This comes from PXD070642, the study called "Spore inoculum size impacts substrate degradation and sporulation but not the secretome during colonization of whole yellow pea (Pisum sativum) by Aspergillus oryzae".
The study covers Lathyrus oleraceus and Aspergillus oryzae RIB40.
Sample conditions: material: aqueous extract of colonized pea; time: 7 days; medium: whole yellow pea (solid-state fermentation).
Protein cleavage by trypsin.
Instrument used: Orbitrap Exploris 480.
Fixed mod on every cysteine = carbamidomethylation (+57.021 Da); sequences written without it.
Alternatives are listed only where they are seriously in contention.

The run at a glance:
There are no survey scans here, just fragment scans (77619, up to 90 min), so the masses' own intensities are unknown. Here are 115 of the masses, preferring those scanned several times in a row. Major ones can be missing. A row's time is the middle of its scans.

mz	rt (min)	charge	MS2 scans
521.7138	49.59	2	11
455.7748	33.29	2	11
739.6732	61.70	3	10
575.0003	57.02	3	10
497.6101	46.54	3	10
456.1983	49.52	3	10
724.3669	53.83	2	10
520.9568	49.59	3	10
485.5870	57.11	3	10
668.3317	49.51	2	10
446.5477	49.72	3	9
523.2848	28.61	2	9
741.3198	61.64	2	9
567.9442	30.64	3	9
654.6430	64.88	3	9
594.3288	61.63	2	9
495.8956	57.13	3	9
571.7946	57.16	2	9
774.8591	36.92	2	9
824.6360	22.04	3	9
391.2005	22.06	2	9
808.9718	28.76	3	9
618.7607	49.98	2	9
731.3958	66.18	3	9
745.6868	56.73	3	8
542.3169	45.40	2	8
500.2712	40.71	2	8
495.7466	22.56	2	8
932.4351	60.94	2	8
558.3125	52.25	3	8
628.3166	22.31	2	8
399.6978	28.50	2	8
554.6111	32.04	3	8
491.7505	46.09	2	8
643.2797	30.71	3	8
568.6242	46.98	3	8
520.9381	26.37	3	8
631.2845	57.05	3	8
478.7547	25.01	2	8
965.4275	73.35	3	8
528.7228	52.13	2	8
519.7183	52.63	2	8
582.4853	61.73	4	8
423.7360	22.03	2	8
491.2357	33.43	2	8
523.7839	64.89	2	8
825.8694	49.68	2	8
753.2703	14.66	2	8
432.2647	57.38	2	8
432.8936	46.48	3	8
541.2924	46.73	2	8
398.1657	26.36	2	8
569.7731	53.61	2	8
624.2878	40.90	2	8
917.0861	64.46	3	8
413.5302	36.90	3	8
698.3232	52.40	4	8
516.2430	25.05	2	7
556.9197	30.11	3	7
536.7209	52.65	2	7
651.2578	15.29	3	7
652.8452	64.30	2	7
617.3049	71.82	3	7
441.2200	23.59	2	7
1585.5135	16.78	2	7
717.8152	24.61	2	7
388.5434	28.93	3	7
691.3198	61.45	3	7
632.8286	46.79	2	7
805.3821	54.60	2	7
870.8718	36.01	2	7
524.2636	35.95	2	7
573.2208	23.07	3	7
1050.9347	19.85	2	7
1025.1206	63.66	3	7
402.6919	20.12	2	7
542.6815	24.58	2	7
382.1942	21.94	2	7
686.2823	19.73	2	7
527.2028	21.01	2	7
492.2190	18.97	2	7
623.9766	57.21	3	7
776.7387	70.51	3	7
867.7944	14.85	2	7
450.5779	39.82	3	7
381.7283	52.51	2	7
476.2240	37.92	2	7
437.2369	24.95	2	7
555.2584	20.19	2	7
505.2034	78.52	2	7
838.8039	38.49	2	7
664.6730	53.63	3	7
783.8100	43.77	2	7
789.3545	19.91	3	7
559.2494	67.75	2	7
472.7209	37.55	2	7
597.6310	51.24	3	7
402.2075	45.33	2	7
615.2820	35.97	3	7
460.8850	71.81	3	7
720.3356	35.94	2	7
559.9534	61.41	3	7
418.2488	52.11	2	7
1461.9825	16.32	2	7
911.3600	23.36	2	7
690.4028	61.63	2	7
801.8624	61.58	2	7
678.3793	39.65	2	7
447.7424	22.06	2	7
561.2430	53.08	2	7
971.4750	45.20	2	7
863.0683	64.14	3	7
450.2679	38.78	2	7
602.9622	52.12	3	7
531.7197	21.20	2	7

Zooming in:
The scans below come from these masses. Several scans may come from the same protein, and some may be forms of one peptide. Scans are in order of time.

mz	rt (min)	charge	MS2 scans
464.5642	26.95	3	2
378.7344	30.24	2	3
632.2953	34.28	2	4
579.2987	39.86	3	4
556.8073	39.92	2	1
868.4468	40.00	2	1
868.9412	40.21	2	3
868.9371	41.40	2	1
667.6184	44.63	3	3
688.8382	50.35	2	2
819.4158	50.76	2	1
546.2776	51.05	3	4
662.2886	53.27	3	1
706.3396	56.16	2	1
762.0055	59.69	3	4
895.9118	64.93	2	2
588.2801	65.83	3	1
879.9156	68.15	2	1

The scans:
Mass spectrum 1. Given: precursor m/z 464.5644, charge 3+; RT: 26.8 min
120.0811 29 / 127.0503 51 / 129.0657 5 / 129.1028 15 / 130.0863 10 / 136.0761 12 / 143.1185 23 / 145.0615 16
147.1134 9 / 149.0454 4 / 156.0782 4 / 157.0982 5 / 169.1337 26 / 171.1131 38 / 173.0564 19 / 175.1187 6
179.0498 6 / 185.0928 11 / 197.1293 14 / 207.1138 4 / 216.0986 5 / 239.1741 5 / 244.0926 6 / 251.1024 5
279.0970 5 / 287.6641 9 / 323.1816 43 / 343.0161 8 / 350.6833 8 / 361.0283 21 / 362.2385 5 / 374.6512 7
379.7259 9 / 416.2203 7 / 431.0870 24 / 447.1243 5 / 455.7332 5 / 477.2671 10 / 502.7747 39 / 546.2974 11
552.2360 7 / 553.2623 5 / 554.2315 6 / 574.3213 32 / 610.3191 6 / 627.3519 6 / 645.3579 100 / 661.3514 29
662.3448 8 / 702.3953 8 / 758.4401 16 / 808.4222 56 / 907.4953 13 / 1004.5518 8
Proposed peptide: GDAGSPVFSPDSKK
Confidence: firm, 99%
Fragment assignments: 120.0811: F immonium, 129.1028: y_1-H2O, 130.0863: y_1-NH3, 145.0615: a_2, 147.1134: y_1, 173.0564: b_2, 216.0986: a_3, 244.0926: b_3, 287.6641: y_5²⁺, 362.2385: y_3, 477.2671: y_4, 502.7747: y_9²⁺, 546.2974: y_10²⁺, 574.3213: y_5, 610.3191: y_12²⁺, 661.3514: y_6, 808.4222: y_7, 907.4953: y_8, 1004.5518: y_9

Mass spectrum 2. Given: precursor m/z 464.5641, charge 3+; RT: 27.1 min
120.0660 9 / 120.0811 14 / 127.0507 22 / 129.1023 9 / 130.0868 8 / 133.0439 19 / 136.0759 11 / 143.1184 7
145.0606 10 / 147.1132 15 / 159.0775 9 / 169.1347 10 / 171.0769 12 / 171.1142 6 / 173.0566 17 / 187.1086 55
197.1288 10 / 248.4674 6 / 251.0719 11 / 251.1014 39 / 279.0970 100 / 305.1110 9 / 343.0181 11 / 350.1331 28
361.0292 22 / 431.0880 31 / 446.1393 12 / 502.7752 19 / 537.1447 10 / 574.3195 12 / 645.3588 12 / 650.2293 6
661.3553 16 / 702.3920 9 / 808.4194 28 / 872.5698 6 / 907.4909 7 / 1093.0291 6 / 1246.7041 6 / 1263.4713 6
Same precursor as scan 1 and at about the same time. Recurring here: scan 1's b_2, y_1, y_5, y_6, y_7, y_8 and y_9²⁺.
Proposed peptide: GDAGSPVFSPDSKK
Confidence: firm, 99%
Fragment assignments: 120.0811: F immonium, 129.1023: y_1-H2O, 130.0868: y_1-NH3, 145.0606: a_2, 147.1132: y_1, 173.0566: b_2, 502.7752: y_9²⁺, 574.3195: y_5, 661.3553: y_6, 808.4194: y_7, 907.4909: y_8

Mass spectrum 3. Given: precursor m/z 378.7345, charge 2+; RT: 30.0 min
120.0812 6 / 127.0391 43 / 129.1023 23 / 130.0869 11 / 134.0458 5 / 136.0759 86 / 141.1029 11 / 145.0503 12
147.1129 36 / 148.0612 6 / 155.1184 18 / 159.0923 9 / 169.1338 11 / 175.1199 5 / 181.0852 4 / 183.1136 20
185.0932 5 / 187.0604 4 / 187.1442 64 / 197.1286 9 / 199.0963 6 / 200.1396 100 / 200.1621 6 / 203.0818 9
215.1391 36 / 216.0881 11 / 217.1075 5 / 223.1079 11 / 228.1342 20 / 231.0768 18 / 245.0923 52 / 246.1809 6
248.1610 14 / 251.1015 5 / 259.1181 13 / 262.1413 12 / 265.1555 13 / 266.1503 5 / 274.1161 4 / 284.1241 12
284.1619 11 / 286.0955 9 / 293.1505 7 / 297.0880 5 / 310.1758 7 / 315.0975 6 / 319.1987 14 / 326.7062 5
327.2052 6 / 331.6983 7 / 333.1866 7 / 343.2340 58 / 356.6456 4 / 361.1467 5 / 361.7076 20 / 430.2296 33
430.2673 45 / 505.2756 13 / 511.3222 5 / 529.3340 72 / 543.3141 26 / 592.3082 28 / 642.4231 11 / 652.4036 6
Proposed peptide: NLVSPVK
Confidence: firm, 99%
Fragment assignments: 129.1023: y_1-H2O, 130.0869: y_1-NH3, 147.1129: y_1, 200.1396: a_2, 228.1342: b_2, 246.1809: y_2, 266.1503: internal VSP-H2O, 284.1619: internal VSP, 310.1758: b_3-NH3, 327.2052: b_3, 343.2340: y_3, 430.2673: y_4, 511.3222: y_5-H2O, 529.3340: y_5, 642.4231: y_6

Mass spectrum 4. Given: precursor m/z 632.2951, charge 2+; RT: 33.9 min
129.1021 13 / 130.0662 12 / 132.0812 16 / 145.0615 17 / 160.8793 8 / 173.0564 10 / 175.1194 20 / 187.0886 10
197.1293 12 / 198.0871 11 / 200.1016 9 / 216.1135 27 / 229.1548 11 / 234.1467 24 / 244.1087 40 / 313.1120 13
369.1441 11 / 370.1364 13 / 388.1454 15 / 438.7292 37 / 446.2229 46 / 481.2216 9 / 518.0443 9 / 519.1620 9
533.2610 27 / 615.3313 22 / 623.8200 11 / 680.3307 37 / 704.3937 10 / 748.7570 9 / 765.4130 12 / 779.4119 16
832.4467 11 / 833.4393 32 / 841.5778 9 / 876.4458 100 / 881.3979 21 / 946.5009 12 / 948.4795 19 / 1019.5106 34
Relative to scan 2, this peptide measures about 128.09 Da lighter. Recurring here: scan 2's b_2. Shifted by that mass, divided by the ion's charge: that scan's y_5 to 446.2229 (y_4 here), y_6 to 533.2610 (y_5 here), y_7 to 680.3307 (y_6 here), y_9²⁺ to 438.7292 (y_8²⁺ here).
Proposed peptide: GDAGSPVFSPDSK
Confidence: firm, 99%
Fragment assignments: 129.1021: y_1-H2O, 145.0615: a_2, 173.0564: b_2, 197.1293: internal PV, 234.1467: y_2, 370.1364: b_5-H2O, 388.1454: b_5, 438.7292: y_8²⁺, 446.2229: y_4, 533.2610: y_5, 680.3307: y_6, 876.4458: y_8

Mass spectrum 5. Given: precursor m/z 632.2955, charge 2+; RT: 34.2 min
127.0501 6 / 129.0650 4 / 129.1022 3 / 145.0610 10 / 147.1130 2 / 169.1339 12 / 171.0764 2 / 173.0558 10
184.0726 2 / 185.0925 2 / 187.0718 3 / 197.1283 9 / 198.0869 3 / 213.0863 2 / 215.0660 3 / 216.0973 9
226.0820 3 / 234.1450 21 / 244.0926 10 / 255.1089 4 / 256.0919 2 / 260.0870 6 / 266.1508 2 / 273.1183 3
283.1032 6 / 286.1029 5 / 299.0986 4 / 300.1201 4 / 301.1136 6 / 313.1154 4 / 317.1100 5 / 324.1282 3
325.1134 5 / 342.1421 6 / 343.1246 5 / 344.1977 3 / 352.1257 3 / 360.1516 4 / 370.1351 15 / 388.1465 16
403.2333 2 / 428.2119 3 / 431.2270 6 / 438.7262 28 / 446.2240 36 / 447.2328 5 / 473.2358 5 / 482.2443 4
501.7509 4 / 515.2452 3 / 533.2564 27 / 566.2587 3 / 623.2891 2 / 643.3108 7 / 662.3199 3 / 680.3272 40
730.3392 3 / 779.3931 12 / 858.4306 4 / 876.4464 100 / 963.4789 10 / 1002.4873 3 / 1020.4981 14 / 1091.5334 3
The same precursor as scan 4 and at about the same time. Recurring here: scan 4's b_2, b_5, y_2, y_4, y_5, y_6, y_8 and y_8²⁺.
Proposed peptide: GDAGSPVFSPDSK
Confidence: firm, 99%
Fragment assignments: 129.0650: internal AG, 129.1022: y_1-H2O, 145.0610: a_2, 147.1130: y_1, 169.1339: internal PV-CO, 173.0558: b_2, 185.0925: internal SP, 187.0718: internal DA, 197.1283: internal PV, 213.0863: internal PD, 216.0973: a_3, 226.0820: b_3-H2O, 234.1450: y_2, 244.0926: b_3, 273.1183: a_4, 283.1032: b_4-H2O, 300.1201: internal SPD, 301.1136: b_4, 344.1977: internal PVF, 360.1516: a_5, 370.1351: b_5-H2O, 388.1465: b_5, 428.2119: y_4-H2O, 431.2270: internal SPVF, 438.7262: y_8²⁺, 446.2240: y_4, 473.2358: y_9-H2O²⁺, 482.2443: y_9²⁺, 501.7509: y_10-H2O²⁺, 515.2452: y_5-H2O, 533.2564: y_5, 566.2587: b_7-H2O, 623.2891: precursor-H2O²⁺, 643.3108: internal PVFSPD, 662.3199: y_6-H2O, 680.3272: y_6, 779.3931: y_7, 858.4306: y_8-H2O, 876.4464: y_8, 963.4789: y_9, 1002.4873: y_10-H2O, 1020.4981: y_10, 1091.5334: y_11

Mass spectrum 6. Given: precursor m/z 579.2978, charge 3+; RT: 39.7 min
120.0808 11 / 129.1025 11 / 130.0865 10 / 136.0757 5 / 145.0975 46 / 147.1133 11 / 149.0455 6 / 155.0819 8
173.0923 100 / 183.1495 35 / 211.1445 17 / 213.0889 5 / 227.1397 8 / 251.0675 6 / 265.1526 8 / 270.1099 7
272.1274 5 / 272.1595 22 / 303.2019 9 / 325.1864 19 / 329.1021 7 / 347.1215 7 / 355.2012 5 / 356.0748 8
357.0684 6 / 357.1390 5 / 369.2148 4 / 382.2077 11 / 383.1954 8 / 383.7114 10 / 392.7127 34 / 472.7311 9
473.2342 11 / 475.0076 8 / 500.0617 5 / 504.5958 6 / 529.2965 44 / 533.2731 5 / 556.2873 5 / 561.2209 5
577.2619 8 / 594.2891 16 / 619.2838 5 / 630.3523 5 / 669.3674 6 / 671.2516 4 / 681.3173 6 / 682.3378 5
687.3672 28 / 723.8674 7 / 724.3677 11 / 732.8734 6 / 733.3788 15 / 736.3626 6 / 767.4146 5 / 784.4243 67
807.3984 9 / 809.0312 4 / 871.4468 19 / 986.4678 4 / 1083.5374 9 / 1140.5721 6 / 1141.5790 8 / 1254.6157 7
Proposed peptide: TAVPINGPDSPGTPEGVK
Confidence: firm, 99%
Fragment assignments: 129.1025: y_1-H2O, 130.0865: y_1-NH3, 145.0975: a_2, 147.1133: y_1, 155.0819: b_2-H2O, 173.0923: b_2, 183.1495: internal PI-CO, 211.1445: internal PI, 213.0889: internal PD, 265.1526: y_5²⁺, 270.1099: internal GPD, 272.1595: b_3, 303.2019: y_3, 325.1864: internal PIN, 357.1390: internal GPDS, 369.2148: b_4, 382.2077: internal PING, 383.1954: internal PEGV, 383.7114: y_8-H2O²⁺, 392.7127: y_8²⁺, 529.2965: y_5, 533.2731: y_11-H2O²⁺, 594.2891: internal PINGPD, 619.2838: y_13-NH3²⁺, 630.3523: y_6, 669.3674: y_7-H2O, 687.3672: y_7, 723.8674: y_15-H2O²⁺, 724.3677: y_15-NH3²⁺, 732.8734: y_15²⁺, 733.3788: b_8-NH3, 784.4243: y_8, 871.4468: y_9, 986.4678: y_10, 1083.5374: y_11, 1140.5721: y_12, 1254.6157: y_13

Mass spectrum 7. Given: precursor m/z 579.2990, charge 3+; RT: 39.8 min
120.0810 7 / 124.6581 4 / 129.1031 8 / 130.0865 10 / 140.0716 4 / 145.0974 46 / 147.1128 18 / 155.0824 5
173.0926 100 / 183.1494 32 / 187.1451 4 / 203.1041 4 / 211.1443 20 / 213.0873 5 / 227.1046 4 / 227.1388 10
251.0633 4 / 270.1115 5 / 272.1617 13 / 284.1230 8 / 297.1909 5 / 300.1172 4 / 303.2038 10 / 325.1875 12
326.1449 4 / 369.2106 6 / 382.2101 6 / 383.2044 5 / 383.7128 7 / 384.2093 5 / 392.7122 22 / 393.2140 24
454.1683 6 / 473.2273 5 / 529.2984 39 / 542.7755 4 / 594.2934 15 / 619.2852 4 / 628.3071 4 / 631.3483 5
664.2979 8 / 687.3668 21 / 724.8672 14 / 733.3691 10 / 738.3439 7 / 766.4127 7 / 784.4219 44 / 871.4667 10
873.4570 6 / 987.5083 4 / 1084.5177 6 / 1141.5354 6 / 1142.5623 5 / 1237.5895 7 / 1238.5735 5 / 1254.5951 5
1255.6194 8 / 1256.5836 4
The same precursor as scan 6 and at about the same time. Recurring here: scan 6's b_4, y_1, y_3, y_5, y_7, y_8, y_8²⁺ and y_13.
Proposed peptide: TAVPINGPDSPGTPEGVK
Confidence: firm, 99%
Fragment assignments: 129.1031: y_1-H2O, 130.0865: y_1-NH3, 145.0974: a_2, 147.1128: y_1, 155.0824: b_2-H2O, 173.0926: b_2, 183.1494: internal PI-CO, 211.1443: internal PI, 213.0873: internal PD, 227.1046: internal PE, 272.1617: b_3, 284.1230: internal PEG, 300.1172: internal PDS, 303.2038: y_3, 325.1875: internal PIN, 369.2106: b_4, 382.2101: internal PING, 383.7128: y_8-H2O²⁺, 392.7122: y_8²⁺, 529.2984: y_5, 619.2852: y_13-NH3²⁺, 687.3668: y_7, 766.4127: y_8-H2O, 784.4219: y_8, 1254.5951: y_13

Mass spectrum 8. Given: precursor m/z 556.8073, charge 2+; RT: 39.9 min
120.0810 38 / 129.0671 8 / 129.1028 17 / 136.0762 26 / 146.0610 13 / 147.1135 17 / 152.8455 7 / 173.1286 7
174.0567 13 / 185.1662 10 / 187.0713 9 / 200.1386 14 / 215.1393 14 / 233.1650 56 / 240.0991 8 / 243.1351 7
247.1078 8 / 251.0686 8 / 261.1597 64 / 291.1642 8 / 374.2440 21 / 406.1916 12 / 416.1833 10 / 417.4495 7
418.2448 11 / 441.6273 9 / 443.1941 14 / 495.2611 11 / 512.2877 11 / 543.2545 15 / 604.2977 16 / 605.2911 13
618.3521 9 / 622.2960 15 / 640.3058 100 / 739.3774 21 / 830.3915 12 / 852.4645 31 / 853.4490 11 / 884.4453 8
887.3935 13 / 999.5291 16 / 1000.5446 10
Proposed peptide: IFLVPHDGSK
Confidence: firm, 99%
Fragment assignments: 120.0810: F immonium, 129.1028: y_1-H2O, 147.1135: y_1, 233.1650: a_2, 261.1597: b_2, 291.1642: y_3, 374.2440: b_3, 406.1916: y_4, 543.2545: y_5, 622.2960: y_6-H2O, 640.3058: y_6, 739.3774: y_7, 852.4645: y_8, 999.5291: y_9

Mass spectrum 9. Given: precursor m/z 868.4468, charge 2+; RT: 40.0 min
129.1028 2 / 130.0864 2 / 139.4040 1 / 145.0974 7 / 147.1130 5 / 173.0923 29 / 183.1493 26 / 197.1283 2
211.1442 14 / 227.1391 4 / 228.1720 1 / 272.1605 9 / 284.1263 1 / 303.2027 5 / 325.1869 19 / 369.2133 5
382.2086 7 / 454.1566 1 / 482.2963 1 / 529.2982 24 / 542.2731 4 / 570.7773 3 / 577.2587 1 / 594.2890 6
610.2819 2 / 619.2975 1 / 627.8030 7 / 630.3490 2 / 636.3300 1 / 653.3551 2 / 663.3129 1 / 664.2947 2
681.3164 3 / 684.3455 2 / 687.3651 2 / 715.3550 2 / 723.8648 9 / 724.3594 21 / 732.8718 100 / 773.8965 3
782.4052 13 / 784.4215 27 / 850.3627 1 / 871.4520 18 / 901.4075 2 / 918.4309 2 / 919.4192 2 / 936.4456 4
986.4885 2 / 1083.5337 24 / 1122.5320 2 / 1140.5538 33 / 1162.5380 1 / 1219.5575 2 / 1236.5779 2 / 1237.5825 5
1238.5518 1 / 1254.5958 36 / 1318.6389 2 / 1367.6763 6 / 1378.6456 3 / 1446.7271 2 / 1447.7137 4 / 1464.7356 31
Same neutral mass as scan 7, at another charge and at about the same time. Recurring here: that scan's b_3, b_4, y_1, y_3, y_5, y_7, y_8 and y_13.
Proposed peptide: TAVPINGPDSPGTPEGVK
Confidence: firm, 99%
Fragment assignments: 129.1028: y_1-H2O, 130.0864: y_1-NH3, 145.0974: a_2, 147.1130: y_1, 173.0923: b_2, 183.1493: internal PI-CO, 197.1283: internal VP, 211.1442: internal PI, 228.1720: y_2-H2O, 272.1605: b_3, 284.1263: internal PEG, 303.2027: y_3, 325.1869: internal PIN, 369.2133: b_4, 382.2086: internal PING, 482.2963: b_5, 529.2982: y_5, 542.2731: y_11²⁺, 570.7773: y_12²⁺, 594.2890: internal PINGPD, 627.8030: y_13²⁺, 630.3490: y_6, 636.3300: b_7-NH3, 684.3455: y_14²⁺, 687.3651: y_7, 723.8648: y_15-H2O²⁺, 724.3594: y_15-NH3²⁺, 732.8718: y_15²⁺, 773.8965: y_16-NH3²⁺, 782.4052: y_16²⁺, 784.4215: y_8, 871.4520: y_9, 986.4885: y_10, 1083.5337: y_11, 1140.5538: y_12, 1236.5779: y_13-H2O, 1254.5958: y_13, 1367.6763: y_14, 1446.7271: y_15-H2O, 1447.7137: y_15-NH3, 1464.7356: y_15

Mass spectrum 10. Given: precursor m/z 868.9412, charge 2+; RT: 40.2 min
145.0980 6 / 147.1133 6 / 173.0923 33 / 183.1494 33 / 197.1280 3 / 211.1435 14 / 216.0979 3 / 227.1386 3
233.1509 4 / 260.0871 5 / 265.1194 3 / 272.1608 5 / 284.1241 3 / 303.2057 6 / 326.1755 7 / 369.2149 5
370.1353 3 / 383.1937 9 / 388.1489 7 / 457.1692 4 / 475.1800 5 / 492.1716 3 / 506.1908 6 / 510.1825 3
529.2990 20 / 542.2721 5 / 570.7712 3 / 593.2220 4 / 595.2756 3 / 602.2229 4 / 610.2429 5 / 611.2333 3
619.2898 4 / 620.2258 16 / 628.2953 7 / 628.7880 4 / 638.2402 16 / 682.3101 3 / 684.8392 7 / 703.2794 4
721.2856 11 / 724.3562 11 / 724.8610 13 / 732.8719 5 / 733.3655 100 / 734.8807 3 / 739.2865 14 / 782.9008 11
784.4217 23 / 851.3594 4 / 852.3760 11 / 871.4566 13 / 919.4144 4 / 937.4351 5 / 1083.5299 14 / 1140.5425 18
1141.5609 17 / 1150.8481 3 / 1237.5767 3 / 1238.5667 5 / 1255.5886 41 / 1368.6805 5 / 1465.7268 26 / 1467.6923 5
Against scan 9, the neutral mass is about 0.99 Da heavier. The peaks in common include that scan's y_1, y_3, y_5, y_8, y_9, y_11, y_11²⁺ and y_12. Moved by the same mass, divided by the ion's charge: that scan's y_13 to 1255.5886, y_13²⁺ to 628.2953, y_14 to 1368.6805, y_14²⁺ to 684.8392, y_15 to 1465.7268.
Proposed peptide: TAVPIN(+0.98)GPDSPGTPEGVK
Confidence: good, 95%
Fragment assignments: 145.0980: a_2, 147.1133: y_1, 173.0923: b_2, 183.1494: internal PI-CO, 197.1280: internal VP, 211.1435: internal PI, 272.1608: b_3, 284.1241: internal PEG, 303.2057: y_3, 369.2149: b_4, 383.1937: internal PIN(+0.98)G, 529.2990: y_5, 542.2721: y_11²⁺, 595.2756: internal PIN(+0.98)GPD, 619.2898: y_13-H2O²⁺, 628.2953: y_13²⁺, 684.8392: y_14²⁺, 724.3562: y_15-H2O²⁺, 724.8610: y_15-NH3²⁺, 733.3655: y_15²⁺, 782.9008: y_16²⁺, 784.4217: y_8, 871.4566: y_9, 1083.5299: y_11, 1140.5425: y_12, 1237.5767: y_13-H2O, 1238.5667: y_13-NH3, 1255.5886: y_13, 1368.6805: y_14, 1465.7268: y_15

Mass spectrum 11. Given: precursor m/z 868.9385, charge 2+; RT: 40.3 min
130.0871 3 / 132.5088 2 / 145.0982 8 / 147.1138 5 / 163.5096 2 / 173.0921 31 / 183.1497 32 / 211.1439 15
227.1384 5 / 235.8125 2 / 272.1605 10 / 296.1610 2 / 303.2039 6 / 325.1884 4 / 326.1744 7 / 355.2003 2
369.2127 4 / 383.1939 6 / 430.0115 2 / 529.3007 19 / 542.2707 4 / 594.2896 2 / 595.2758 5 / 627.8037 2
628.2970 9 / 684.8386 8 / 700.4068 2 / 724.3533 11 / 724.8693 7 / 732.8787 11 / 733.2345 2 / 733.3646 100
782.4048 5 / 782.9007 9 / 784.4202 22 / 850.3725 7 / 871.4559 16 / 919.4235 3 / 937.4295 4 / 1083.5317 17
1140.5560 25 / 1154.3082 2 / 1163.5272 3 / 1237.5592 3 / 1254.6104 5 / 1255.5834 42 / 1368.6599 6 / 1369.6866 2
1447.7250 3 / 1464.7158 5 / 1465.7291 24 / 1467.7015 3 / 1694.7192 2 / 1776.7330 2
The same precursor as scan 10 and at about the same time. The peaks in common include scan 10's y_12, y_13, y_13²⁺, y_14, y_14²⁺, y_15, y_15²⁺ and y_16²⁺.
Proposed peptide: TAVPIN(+0.98)GPDSPGTPEGVK
Confidence: firm, 98%
Fragment assignments: 130.0871: y_1-NH3, 145.0982: a_2, 147.1138: y_1, 173.0921: b_2, 183.1497: internal PI-CO, 211.1439: internal PI, 272.1605: b_3, 303.2039: y_3, 326.1744: internal PIN(+0.98), 369.2127: b_4, 383.1939: internal PIN(+0.98)G, 529.3007: y_5, 542.2707: y_11²⁺, 595.2758: internal PIN(+0.98)GPD, 628.2970: y_13²⁺, 684.8386: y_14²⁺, 724.3533: y_15-H2O²⁺, 733.3646: y_15²⁺, 782.9007: y_16²⁺, 784.4202: y_8, 871.4559: y_9, 1083.5317: y_11, 1140.5560: y_12, 1237.5592: y_13-H2O, 1255.5834: y_13, 1368.6599: y_14, 1447.7250: y_15-H2O, 1465.7291: y_15

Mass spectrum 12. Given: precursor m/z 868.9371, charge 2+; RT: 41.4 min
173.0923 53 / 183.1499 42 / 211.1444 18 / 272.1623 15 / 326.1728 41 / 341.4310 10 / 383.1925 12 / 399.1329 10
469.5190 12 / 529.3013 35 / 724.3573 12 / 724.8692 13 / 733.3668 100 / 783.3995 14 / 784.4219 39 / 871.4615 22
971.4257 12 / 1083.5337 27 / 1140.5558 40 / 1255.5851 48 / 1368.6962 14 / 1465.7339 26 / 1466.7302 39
Same precursor as scan 11. The peaks in common include that scan's y_5, y_8, y_9, y_11, y_12, y_13, y_15 and y_15²⁺.
Proposed peptide: TAVPIN(+0.98)GPDSPGTPEGVK
Confidence: good, 90%
Fragment assignments: 173.0923: b_2, 183.1499: internal PI-CO, 211.1444: internal PI, 272.1623: b_3, 326.1728: internal PIN(+0.98), 383.1925: internal PIN(+0.98)G, 529.3013: y_5, 724.3573: y_15-H2O²⁺, 733.3668: y_15²⁺, 784.4219: y_8, 871.4615: y_9, 1083.5337: y_11, 1140.5558: y_12, 1255.5851: y_13, 1465.7339: y_15, 1466.7302: y_15 iso1

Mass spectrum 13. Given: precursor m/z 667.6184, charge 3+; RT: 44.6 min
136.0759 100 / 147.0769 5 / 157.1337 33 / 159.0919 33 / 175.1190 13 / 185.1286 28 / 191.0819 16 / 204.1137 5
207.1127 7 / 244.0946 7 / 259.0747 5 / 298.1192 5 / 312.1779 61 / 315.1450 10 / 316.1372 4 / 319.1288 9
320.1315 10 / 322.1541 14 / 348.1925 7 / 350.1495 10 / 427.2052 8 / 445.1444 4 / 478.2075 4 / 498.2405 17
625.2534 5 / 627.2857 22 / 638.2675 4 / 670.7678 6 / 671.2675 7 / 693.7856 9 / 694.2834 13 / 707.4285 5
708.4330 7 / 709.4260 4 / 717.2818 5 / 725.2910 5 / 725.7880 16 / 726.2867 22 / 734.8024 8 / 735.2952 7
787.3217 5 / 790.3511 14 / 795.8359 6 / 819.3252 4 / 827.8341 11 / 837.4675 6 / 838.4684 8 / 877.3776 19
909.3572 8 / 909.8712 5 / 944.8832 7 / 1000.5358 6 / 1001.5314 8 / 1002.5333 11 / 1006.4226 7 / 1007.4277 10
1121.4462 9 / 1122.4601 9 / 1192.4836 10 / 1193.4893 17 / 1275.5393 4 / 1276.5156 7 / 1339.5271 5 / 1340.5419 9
Proposed peptide: IAYWQM(+15.99)ADESYEADHR
Confidence: firm, 99%
Fragment assignments: 136.0759: Y immonium, 157.1337: a_2, 159.0919: W immonium, 175.1190: y_1, 185.1286: b_2, 312.1779: y_2, 315.1450: internal WQ, 322.1541: internal YW-CO, 348.1925: b_3, 350.1495: internal YW, 427.2052: y_3, 478.2075: internal YWQ, 498.2405: y_4, 627.2857: y_5, 725.2910: y_12-H2O²⁺, 725.7880: y_12-NH3²⁺, 726.2867: y_12-NH3²⁺ iso1, 790.3511: y_6, 877.3776: y_7, 1006.4226: y_8, 1121.4462: y_9, 1192.4836: y_10, 1193.4893: b_10-H2O, 1339.5271: y_11

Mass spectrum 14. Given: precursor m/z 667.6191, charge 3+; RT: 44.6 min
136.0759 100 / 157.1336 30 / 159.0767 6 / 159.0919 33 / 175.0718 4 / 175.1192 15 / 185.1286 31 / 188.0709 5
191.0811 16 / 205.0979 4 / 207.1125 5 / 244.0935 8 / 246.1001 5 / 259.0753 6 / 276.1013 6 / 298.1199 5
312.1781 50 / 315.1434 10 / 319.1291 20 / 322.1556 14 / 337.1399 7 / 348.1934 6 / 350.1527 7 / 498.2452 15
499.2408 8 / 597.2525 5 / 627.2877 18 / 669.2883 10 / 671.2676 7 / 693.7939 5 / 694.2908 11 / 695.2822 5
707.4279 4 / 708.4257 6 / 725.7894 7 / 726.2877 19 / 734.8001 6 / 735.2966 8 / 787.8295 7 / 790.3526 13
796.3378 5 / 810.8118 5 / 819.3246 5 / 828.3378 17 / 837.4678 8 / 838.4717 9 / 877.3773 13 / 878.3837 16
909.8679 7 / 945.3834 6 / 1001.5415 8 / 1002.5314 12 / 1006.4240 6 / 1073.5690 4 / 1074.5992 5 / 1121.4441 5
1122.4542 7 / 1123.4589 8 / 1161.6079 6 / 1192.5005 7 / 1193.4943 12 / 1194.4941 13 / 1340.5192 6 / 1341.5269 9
Same precursor as scan 13 and at about the same time. The peaks in common include scan 13's y_2, y_4, y_5, y_6, y_7, y_8, y_9 and y_10.
Proposed peptide: IAYWQM(+15.99)ADESYEADHR
Confidence: firm, 98%
Fragment assignments: 136.0759: Y immonium, 157.1336: a_2, 159.0919: W immonium, 175.1192: y_1, 185.1286: b_2, 205.0979: y_3-H2O²⁺, 276.1013: internal QM(+15.99), 312.1781: y_2, 315.1434: internal WQ, 322.1556: internal YW-CO, 348.1934: b_3, 350.1527: internal YW, 498.2452: y_4, 627.2877: y_5, 725.7894: y_12-NH3²⁺, 790.3526: y_6, 877.3773: y_7, 1006.4240: y_8, 1121.4441: y_9, 1122.4542: y_9 iso1, 1123.4589: y_9 iso2, 1192.5005: y_10, 1193.4943: b_10-H2O, 1194.4941: b_10-NH3

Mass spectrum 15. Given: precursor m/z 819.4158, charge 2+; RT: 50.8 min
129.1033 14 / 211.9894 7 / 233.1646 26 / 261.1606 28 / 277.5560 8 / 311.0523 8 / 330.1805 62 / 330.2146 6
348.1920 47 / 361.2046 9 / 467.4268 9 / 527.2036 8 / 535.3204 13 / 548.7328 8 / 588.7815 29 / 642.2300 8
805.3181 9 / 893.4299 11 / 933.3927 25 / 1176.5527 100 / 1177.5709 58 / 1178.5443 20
Proposed peptide: LFSIPADAGDDYKPK at M+1
Confidence: good, 90%
Fragment assignments: 129.1033: y_1-H2O, 233.1646: a_2, 261.1606: b_2, 330.1805: b_3-H2O, 348.1920: b_3, 535.3204: y_4, 588.7815: y_11²⁺, 893.4299: y_8, 1176.5527: y_11

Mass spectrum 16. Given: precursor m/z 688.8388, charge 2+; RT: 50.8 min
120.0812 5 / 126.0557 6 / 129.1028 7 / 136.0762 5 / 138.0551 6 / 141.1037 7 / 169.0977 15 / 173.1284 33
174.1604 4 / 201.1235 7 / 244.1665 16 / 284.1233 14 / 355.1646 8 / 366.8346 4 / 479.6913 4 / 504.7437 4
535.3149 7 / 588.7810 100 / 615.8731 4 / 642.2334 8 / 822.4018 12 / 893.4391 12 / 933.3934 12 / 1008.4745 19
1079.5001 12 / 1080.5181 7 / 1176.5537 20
Proposed peptide: SIPADAGDDYKPK
Confidence: firm, 99%
Fragment assignments: 129.1028: y_1-H2O, 136.0762: Y immonium, 141.1037: internal PA-CO, 169.0977: internal PA, 173.1284: a_2, 201.1235: b_2, 244.1665: y_2, 284.1233: internal PAD, 355.1646: internal PADA, 588.7810: y_11²⁺, 822.4018: y_7, 893.4391: y_8, 1008.4745: y_9, 1079.5001: y_10, 1176.5537: y_11

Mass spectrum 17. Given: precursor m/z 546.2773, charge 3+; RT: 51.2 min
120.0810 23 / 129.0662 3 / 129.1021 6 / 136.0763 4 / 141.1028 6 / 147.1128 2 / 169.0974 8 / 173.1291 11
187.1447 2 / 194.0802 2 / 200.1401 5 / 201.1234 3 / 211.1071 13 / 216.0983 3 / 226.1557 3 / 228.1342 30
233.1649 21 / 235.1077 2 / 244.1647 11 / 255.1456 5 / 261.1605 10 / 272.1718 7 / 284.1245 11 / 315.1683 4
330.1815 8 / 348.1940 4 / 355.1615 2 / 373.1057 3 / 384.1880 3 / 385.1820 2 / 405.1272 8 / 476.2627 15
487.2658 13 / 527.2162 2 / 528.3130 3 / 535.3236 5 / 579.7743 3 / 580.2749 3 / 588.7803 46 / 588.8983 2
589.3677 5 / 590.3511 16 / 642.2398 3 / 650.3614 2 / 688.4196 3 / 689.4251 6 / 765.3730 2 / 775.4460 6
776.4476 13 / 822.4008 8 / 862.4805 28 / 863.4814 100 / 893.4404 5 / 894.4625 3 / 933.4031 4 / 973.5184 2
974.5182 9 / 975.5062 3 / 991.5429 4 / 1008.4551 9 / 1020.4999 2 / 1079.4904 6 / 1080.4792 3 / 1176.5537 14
Compared with scan 16, this peptide measures about 260.15 Da heavier. The peaks in common include scan 16's y_2, y_7, y_8, y_9, y_10, y_11 and y_11²⁺.
Proposed peptide: LFSIPADAGDDYKPK
Confidence: firm, 99%
Fragment assignments: 120.0810: F immonium, 129.1021: y_1-H2O, 136.0763: Y immonium, 147.1128: y_1, 226.1557: y_2-H2O, 233.1649: a_2, 244.1647: y_2, 261.1605: b_2, 284.1245: internal PAD, 330.1815: b_3-H2O, 348.1940: b_3, 355.1615: internal PADA, 535.3236: y_4, 579.7743: y_11-H2O²⁺, 580.2749: y_11-NH3²⁺, 588.7803: y_11²⁺, 650.3614: y_5, 765.3730: y_6, 822.4008: y_7, 893.4404: y_8, 1008.4551: y_9, 1079.4904: y_10, 1176.5537: y_11
Looks chimeric with: VQSSVLGFPR/2 at m/z 545.31, with 228.1342: b_2, 272.1718: y_2, 315.1683: b_3, 476.2627: y_4, 775.4460: y_7, 862.4805: y_8

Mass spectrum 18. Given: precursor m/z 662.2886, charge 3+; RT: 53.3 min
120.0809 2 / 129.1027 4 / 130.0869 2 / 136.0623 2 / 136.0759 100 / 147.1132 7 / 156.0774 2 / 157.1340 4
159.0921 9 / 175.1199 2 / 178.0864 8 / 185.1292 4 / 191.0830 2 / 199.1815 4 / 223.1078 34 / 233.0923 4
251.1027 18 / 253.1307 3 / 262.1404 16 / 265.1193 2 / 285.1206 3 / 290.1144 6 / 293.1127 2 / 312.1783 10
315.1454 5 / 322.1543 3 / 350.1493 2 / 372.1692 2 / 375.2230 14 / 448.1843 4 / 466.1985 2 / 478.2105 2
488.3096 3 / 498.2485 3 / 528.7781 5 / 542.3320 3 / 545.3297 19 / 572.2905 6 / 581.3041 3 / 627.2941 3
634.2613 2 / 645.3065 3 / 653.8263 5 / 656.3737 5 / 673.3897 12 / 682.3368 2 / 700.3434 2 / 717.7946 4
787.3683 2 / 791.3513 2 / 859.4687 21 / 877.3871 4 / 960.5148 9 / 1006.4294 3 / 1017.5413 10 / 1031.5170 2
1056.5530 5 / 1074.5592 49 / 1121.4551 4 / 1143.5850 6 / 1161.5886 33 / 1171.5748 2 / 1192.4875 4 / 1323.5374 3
Relative to scan 13, this peptide measures about 15.99 Da lighter. The peaks in common include scan 13's y_1, y_2, y_4, y_5, y_7, y_8, y_9 and y_10. Shifted by that mass: that scan's y_11 to 1323.5374.
Proposed peptide: IAYWQMADESYEADHR
Confidence: firm, 99%
Fragment assignments: 136.0759: Y immonium, 157.1340: a_2, 159.0921: W immonium, 175.1199: y_1, 185.1292: b_2, 312.1783: y_2, 478.2105: internal YWQ, 498.2485: y_4, 627.2941: y_5, 645.3065: b_5-NH3, 717.7946: y_12-NH3²⁺, 877.3871: y_7, 1006.4294: y_8, 1121.4551: y_9, 1192.4875: y_10, 1323.5374: y_11

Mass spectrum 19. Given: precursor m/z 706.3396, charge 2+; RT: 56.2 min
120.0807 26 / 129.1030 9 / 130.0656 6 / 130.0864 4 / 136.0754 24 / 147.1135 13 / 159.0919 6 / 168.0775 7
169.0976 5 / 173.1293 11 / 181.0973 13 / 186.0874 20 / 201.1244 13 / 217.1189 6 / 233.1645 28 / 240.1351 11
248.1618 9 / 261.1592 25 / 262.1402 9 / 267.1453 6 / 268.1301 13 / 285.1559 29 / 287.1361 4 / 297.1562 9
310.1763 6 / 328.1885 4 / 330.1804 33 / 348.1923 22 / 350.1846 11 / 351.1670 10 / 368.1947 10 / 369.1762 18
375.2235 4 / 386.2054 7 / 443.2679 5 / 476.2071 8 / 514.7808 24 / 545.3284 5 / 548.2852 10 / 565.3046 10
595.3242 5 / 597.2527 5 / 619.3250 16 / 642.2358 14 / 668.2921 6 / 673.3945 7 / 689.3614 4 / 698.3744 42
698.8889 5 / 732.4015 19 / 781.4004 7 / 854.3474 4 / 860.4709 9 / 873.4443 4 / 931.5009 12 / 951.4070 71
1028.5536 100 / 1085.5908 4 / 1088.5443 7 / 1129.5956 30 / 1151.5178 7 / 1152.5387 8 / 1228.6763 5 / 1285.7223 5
Relative to scan 17, the neutral mass is about 225.15 Da lighter. Shared peaks include that scan's b_2, b_3 and y_1. Shifted by that mass: scan 17's y_4 to 310.1763 (y_2 here), y_7 to 597.2527 (y_5 here), y_8 to 668.2921 (y_6 here), y_10 to 854.3474 (y_8 here), y_11 to 951.4070 (y_9 here).
Proposed peptide: LFSIPADAGDDYK
Confidence: firm, 99%
Fragment assignments: 120.0807: F immonium, 129.1030: y_1-H2O, 130.0864: y_1-NH3, 136.0754: Y immonium, 147.1135: y_1, 233.1645: a_2, 261.1592: b_2, 310.1763: y_2, 330.1804: b_3-H2O, 348.1923: b_3, 443.2679: b_4-H2O, 476.2071: y_9²⁺, 597.2527: y_5, 668.2921: y_6, 854.3474: y_8, 951.4070: y_9, 1151.5178: y_11

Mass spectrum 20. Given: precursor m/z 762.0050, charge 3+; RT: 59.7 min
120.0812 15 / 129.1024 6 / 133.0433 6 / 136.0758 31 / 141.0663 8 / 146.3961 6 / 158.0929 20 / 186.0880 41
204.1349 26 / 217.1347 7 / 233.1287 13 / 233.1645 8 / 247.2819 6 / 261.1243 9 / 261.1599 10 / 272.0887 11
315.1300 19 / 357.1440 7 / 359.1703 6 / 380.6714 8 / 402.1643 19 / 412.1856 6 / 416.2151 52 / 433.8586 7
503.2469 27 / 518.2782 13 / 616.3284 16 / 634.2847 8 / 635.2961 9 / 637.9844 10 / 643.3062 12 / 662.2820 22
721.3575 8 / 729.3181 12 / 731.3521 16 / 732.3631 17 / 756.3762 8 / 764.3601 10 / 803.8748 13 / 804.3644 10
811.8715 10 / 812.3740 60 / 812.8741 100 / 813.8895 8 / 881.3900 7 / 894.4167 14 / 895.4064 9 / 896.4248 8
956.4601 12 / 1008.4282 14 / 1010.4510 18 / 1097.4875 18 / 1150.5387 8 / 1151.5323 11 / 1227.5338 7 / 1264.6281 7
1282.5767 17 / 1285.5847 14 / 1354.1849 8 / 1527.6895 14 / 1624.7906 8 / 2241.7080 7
Proposed peptide: NAESPYPPFGGASDYDLSPDGK
Confidence: good, 90%
Fragment assignments: 120.0812: F immonium, 129.1024: y_1-H2O, 136.0758: Y immonium, 158.0929: a_2, 186.0880: b_2, 204.1349: y_2, 315.1300: b_3, 357.1440: internal SPDG, 359.1703: internal PFGG, 402.1643: b_4, 416.2151: y_4, 503.2469: y_5, 616.3284: y_6, 634.2847: a_6, 662.2820: b_6, 731.3521: y_7, 811.8715: y_16²⁺, 894.4167: y_8

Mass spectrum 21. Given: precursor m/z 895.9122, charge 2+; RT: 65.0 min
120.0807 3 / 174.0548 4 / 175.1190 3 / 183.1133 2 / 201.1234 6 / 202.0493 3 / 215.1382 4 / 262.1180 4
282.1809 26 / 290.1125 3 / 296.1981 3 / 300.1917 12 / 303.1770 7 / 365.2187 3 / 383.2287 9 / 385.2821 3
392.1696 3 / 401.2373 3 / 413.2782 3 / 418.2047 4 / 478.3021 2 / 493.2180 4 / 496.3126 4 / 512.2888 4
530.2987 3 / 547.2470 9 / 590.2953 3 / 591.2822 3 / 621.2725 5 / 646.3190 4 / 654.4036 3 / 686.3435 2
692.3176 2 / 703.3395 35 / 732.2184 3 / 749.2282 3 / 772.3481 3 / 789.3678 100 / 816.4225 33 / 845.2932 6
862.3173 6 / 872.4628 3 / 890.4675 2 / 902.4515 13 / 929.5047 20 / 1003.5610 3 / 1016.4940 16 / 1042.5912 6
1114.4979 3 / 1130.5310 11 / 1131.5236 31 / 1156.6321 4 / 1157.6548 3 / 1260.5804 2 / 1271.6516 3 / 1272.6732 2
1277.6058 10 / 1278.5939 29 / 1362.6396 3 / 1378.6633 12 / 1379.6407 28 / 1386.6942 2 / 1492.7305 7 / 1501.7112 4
Proposed peptide: W(+31.99)ADDDNLIIGVEDAGR
Confidence: good, 90%
Fragment assignments: 175.1190: y_1, 262.1180: a_2, 290.1125: b_2, 303.1770: y_3, 418.2047: y_4, 547.2470: y_5, 646.3190: y_6, 703.3395: y_7, 732.2184: b_6-NH3, 749.2282: b_6, 816.4225: y_8, 845.2932: b_7-NH3, 862.3173: b_7, 929.5047: y_9, 1042.5912: y_10, 1156.6321: y_11, 1271.6516: y_12, 1386.6942: y_13, 1501.7112: y_14

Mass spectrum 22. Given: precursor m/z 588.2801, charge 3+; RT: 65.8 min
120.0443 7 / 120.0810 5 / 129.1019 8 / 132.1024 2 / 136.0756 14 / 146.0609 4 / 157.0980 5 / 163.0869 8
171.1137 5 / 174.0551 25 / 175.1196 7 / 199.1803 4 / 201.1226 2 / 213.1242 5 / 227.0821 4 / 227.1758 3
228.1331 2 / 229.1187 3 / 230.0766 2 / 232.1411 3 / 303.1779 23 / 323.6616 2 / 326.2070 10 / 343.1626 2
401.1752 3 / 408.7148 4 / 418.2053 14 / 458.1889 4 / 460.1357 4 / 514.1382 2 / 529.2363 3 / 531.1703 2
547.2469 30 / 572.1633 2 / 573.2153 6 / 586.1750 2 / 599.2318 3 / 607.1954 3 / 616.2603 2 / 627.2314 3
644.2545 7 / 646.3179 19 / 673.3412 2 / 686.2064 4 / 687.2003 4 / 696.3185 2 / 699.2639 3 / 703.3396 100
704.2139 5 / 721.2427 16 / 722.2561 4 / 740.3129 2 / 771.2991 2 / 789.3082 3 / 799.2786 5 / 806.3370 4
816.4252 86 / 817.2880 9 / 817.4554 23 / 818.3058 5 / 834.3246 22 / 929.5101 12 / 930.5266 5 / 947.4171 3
Against scan 21, this peptide measures about 27.99 Da lighter. The peaks in common include that scan's y_1, y_3, y_4, y_5, y_6, y_7, y_8 and y_9. Moved by the same mass: that scan's b_6 to 721.2427, b_7 to 834.3246.
Proposed peptide: W(+3.99)ADDDNLIIGVEDAGR
Confidence: good, 90%
Fragment assignments: 129.1019: internal GV-CO, 157.0980: internal GV, 163.0869: a_1, 171.1137: internal IG, 175.1196: y_1, 199.1803: internal LI-CO, 201.1226: internal VE-CO, 227.1758: internal LI, 228.1331: internal NL, 229.1187: internal VE, 230.0766: internal DN, 232.1411: y_2, 303.1779: y_3, 323.6616: y_6²⁺, 343.1626: y_7-H2O²⁺, 401.1752: y_4-NH3, 408.7148: y_8²⁺, 418.2053: y_4, 458.1889: internal DDNL, 460.1357: internal DDDN, 529.2363: y_5-H2O, 547.2469: y_5, 607.1954: b_5, 646.3179: y_6, 703.3396: y_7, 704.2139: b_6-NH3, 721.2427: b_6, 806.3370: a_7, 816.4252: y_8, 834.3246: b_7, 929.5101: y_9, 947.4171: b_8

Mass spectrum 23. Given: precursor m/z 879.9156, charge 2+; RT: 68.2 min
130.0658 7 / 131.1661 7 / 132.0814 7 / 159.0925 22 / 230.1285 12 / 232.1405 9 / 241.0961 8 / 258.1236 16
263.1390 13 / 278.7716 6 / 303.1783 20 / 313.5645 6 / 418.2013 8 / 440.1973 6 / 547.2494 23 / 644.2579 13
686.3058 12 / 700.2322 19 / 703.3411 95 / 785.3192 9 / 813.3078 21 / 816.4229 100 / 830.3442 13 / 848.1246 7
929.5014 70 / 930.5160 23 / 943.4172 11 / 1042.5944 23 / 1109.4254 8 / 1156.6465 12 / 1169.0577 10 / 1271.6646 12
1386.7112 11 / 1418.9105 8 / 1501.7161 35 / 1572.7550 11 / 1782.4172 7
Compared with scan 22, this peptide measures about 4.00 Da lighter. The peaks in common include that scan's y_2, y_3, y_4, y_5, y_7, y_8 and y_9. Shifted by that mass: scan 22's b_8 to 943.4172.
Proposed peptide: WADDDNLIIGVEDAGR
Confidence: firm, 99%
Fragment assignments: 159.0925: W immonium, 230.1285: a_2, 232.1405: y_2, 258.1236: b_2, 303.1783: y_3, 418.2013: y_4, 547.2494: y_5, 686.3058: y_7-NH3, 700.2322: b_6-NH3, 703.3411: y_7, 813.3078: b_7-NH3, 816.4229: y_8, 830.3442: b_7, 929.5014: y_9, 943.4172: b_8, 1042.5944: y_10, 1156.6465: y_11, 1271.6646: y_12, 1501.7161: y_14, 1572.7550: y_15

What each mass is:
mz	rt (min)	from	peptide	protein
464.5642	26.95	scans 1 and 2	GDAGSPVFSPDSKK	AO090011000795-A
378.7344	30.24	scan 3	NLVSPVK	AO090011000795-A
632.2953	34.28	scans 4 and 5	GDAGSPVFSPDSK	AO090011000795-A
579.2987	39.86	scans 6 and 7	TAVPINGPDSPGTPEGVK	AO090011000795-A
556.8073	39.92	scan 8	IFLVPHDGSK	AO090011000795-A
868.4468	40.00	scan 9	TAVPINGPDSPGTPEGVK	AO090011000795-A
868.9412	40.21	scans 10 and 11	TAVPIN(+0.98)GPDSPGTPEGVK	AO090011000795-A
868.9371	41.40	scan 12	TAVPIN(+0.98)GPDSPGTPEGVK	AO090011000795-A
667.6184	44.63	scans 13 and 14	IAYWQM(+15.99)ADESYEADHR	AO090011000795-A
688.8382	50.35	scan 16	SIPADAGDDYKPK	AO090011000795-A
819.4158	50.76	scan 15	LFSIPADAGDDYKPK at M+1	AO090011000795-A
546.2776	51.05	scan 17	LFSIPADAGDDYKPK	AO090011000795-A
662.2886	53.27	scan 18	IAYWQMADESYEADHR	AO090011000795-A
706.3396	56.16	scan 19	LFSIPADAGDDYK	AO090011000795-A
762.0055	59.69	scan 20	NAESPYPPFGGASDYDLSPDGK	AO090011000795-A
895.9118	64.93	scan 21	W(+31.99)ADDDNLIIGVEDAGR	AO090011000795-A
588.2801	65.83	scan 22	W(+3.99)ADDDNLIIGVEDAGR	AO090011000795-A
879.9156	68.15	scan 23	WADDDNLIIGVEDAGR	AO090011000795-A

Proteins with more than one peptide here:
- Scans 1, 2, 3, 4, 5, 6, 7, 8, 9, 10, 11, 12, 13, 14, 15, 16, 17, 18, 19, 20, 21, 22 and 23: 11 peptides of Dipeptidyl-peptidase 5 (AO090011000795-A, Q9Y8E3). These scans cover residues 215-243, 264-321, 350-365 and 368-382 of its 725 residues.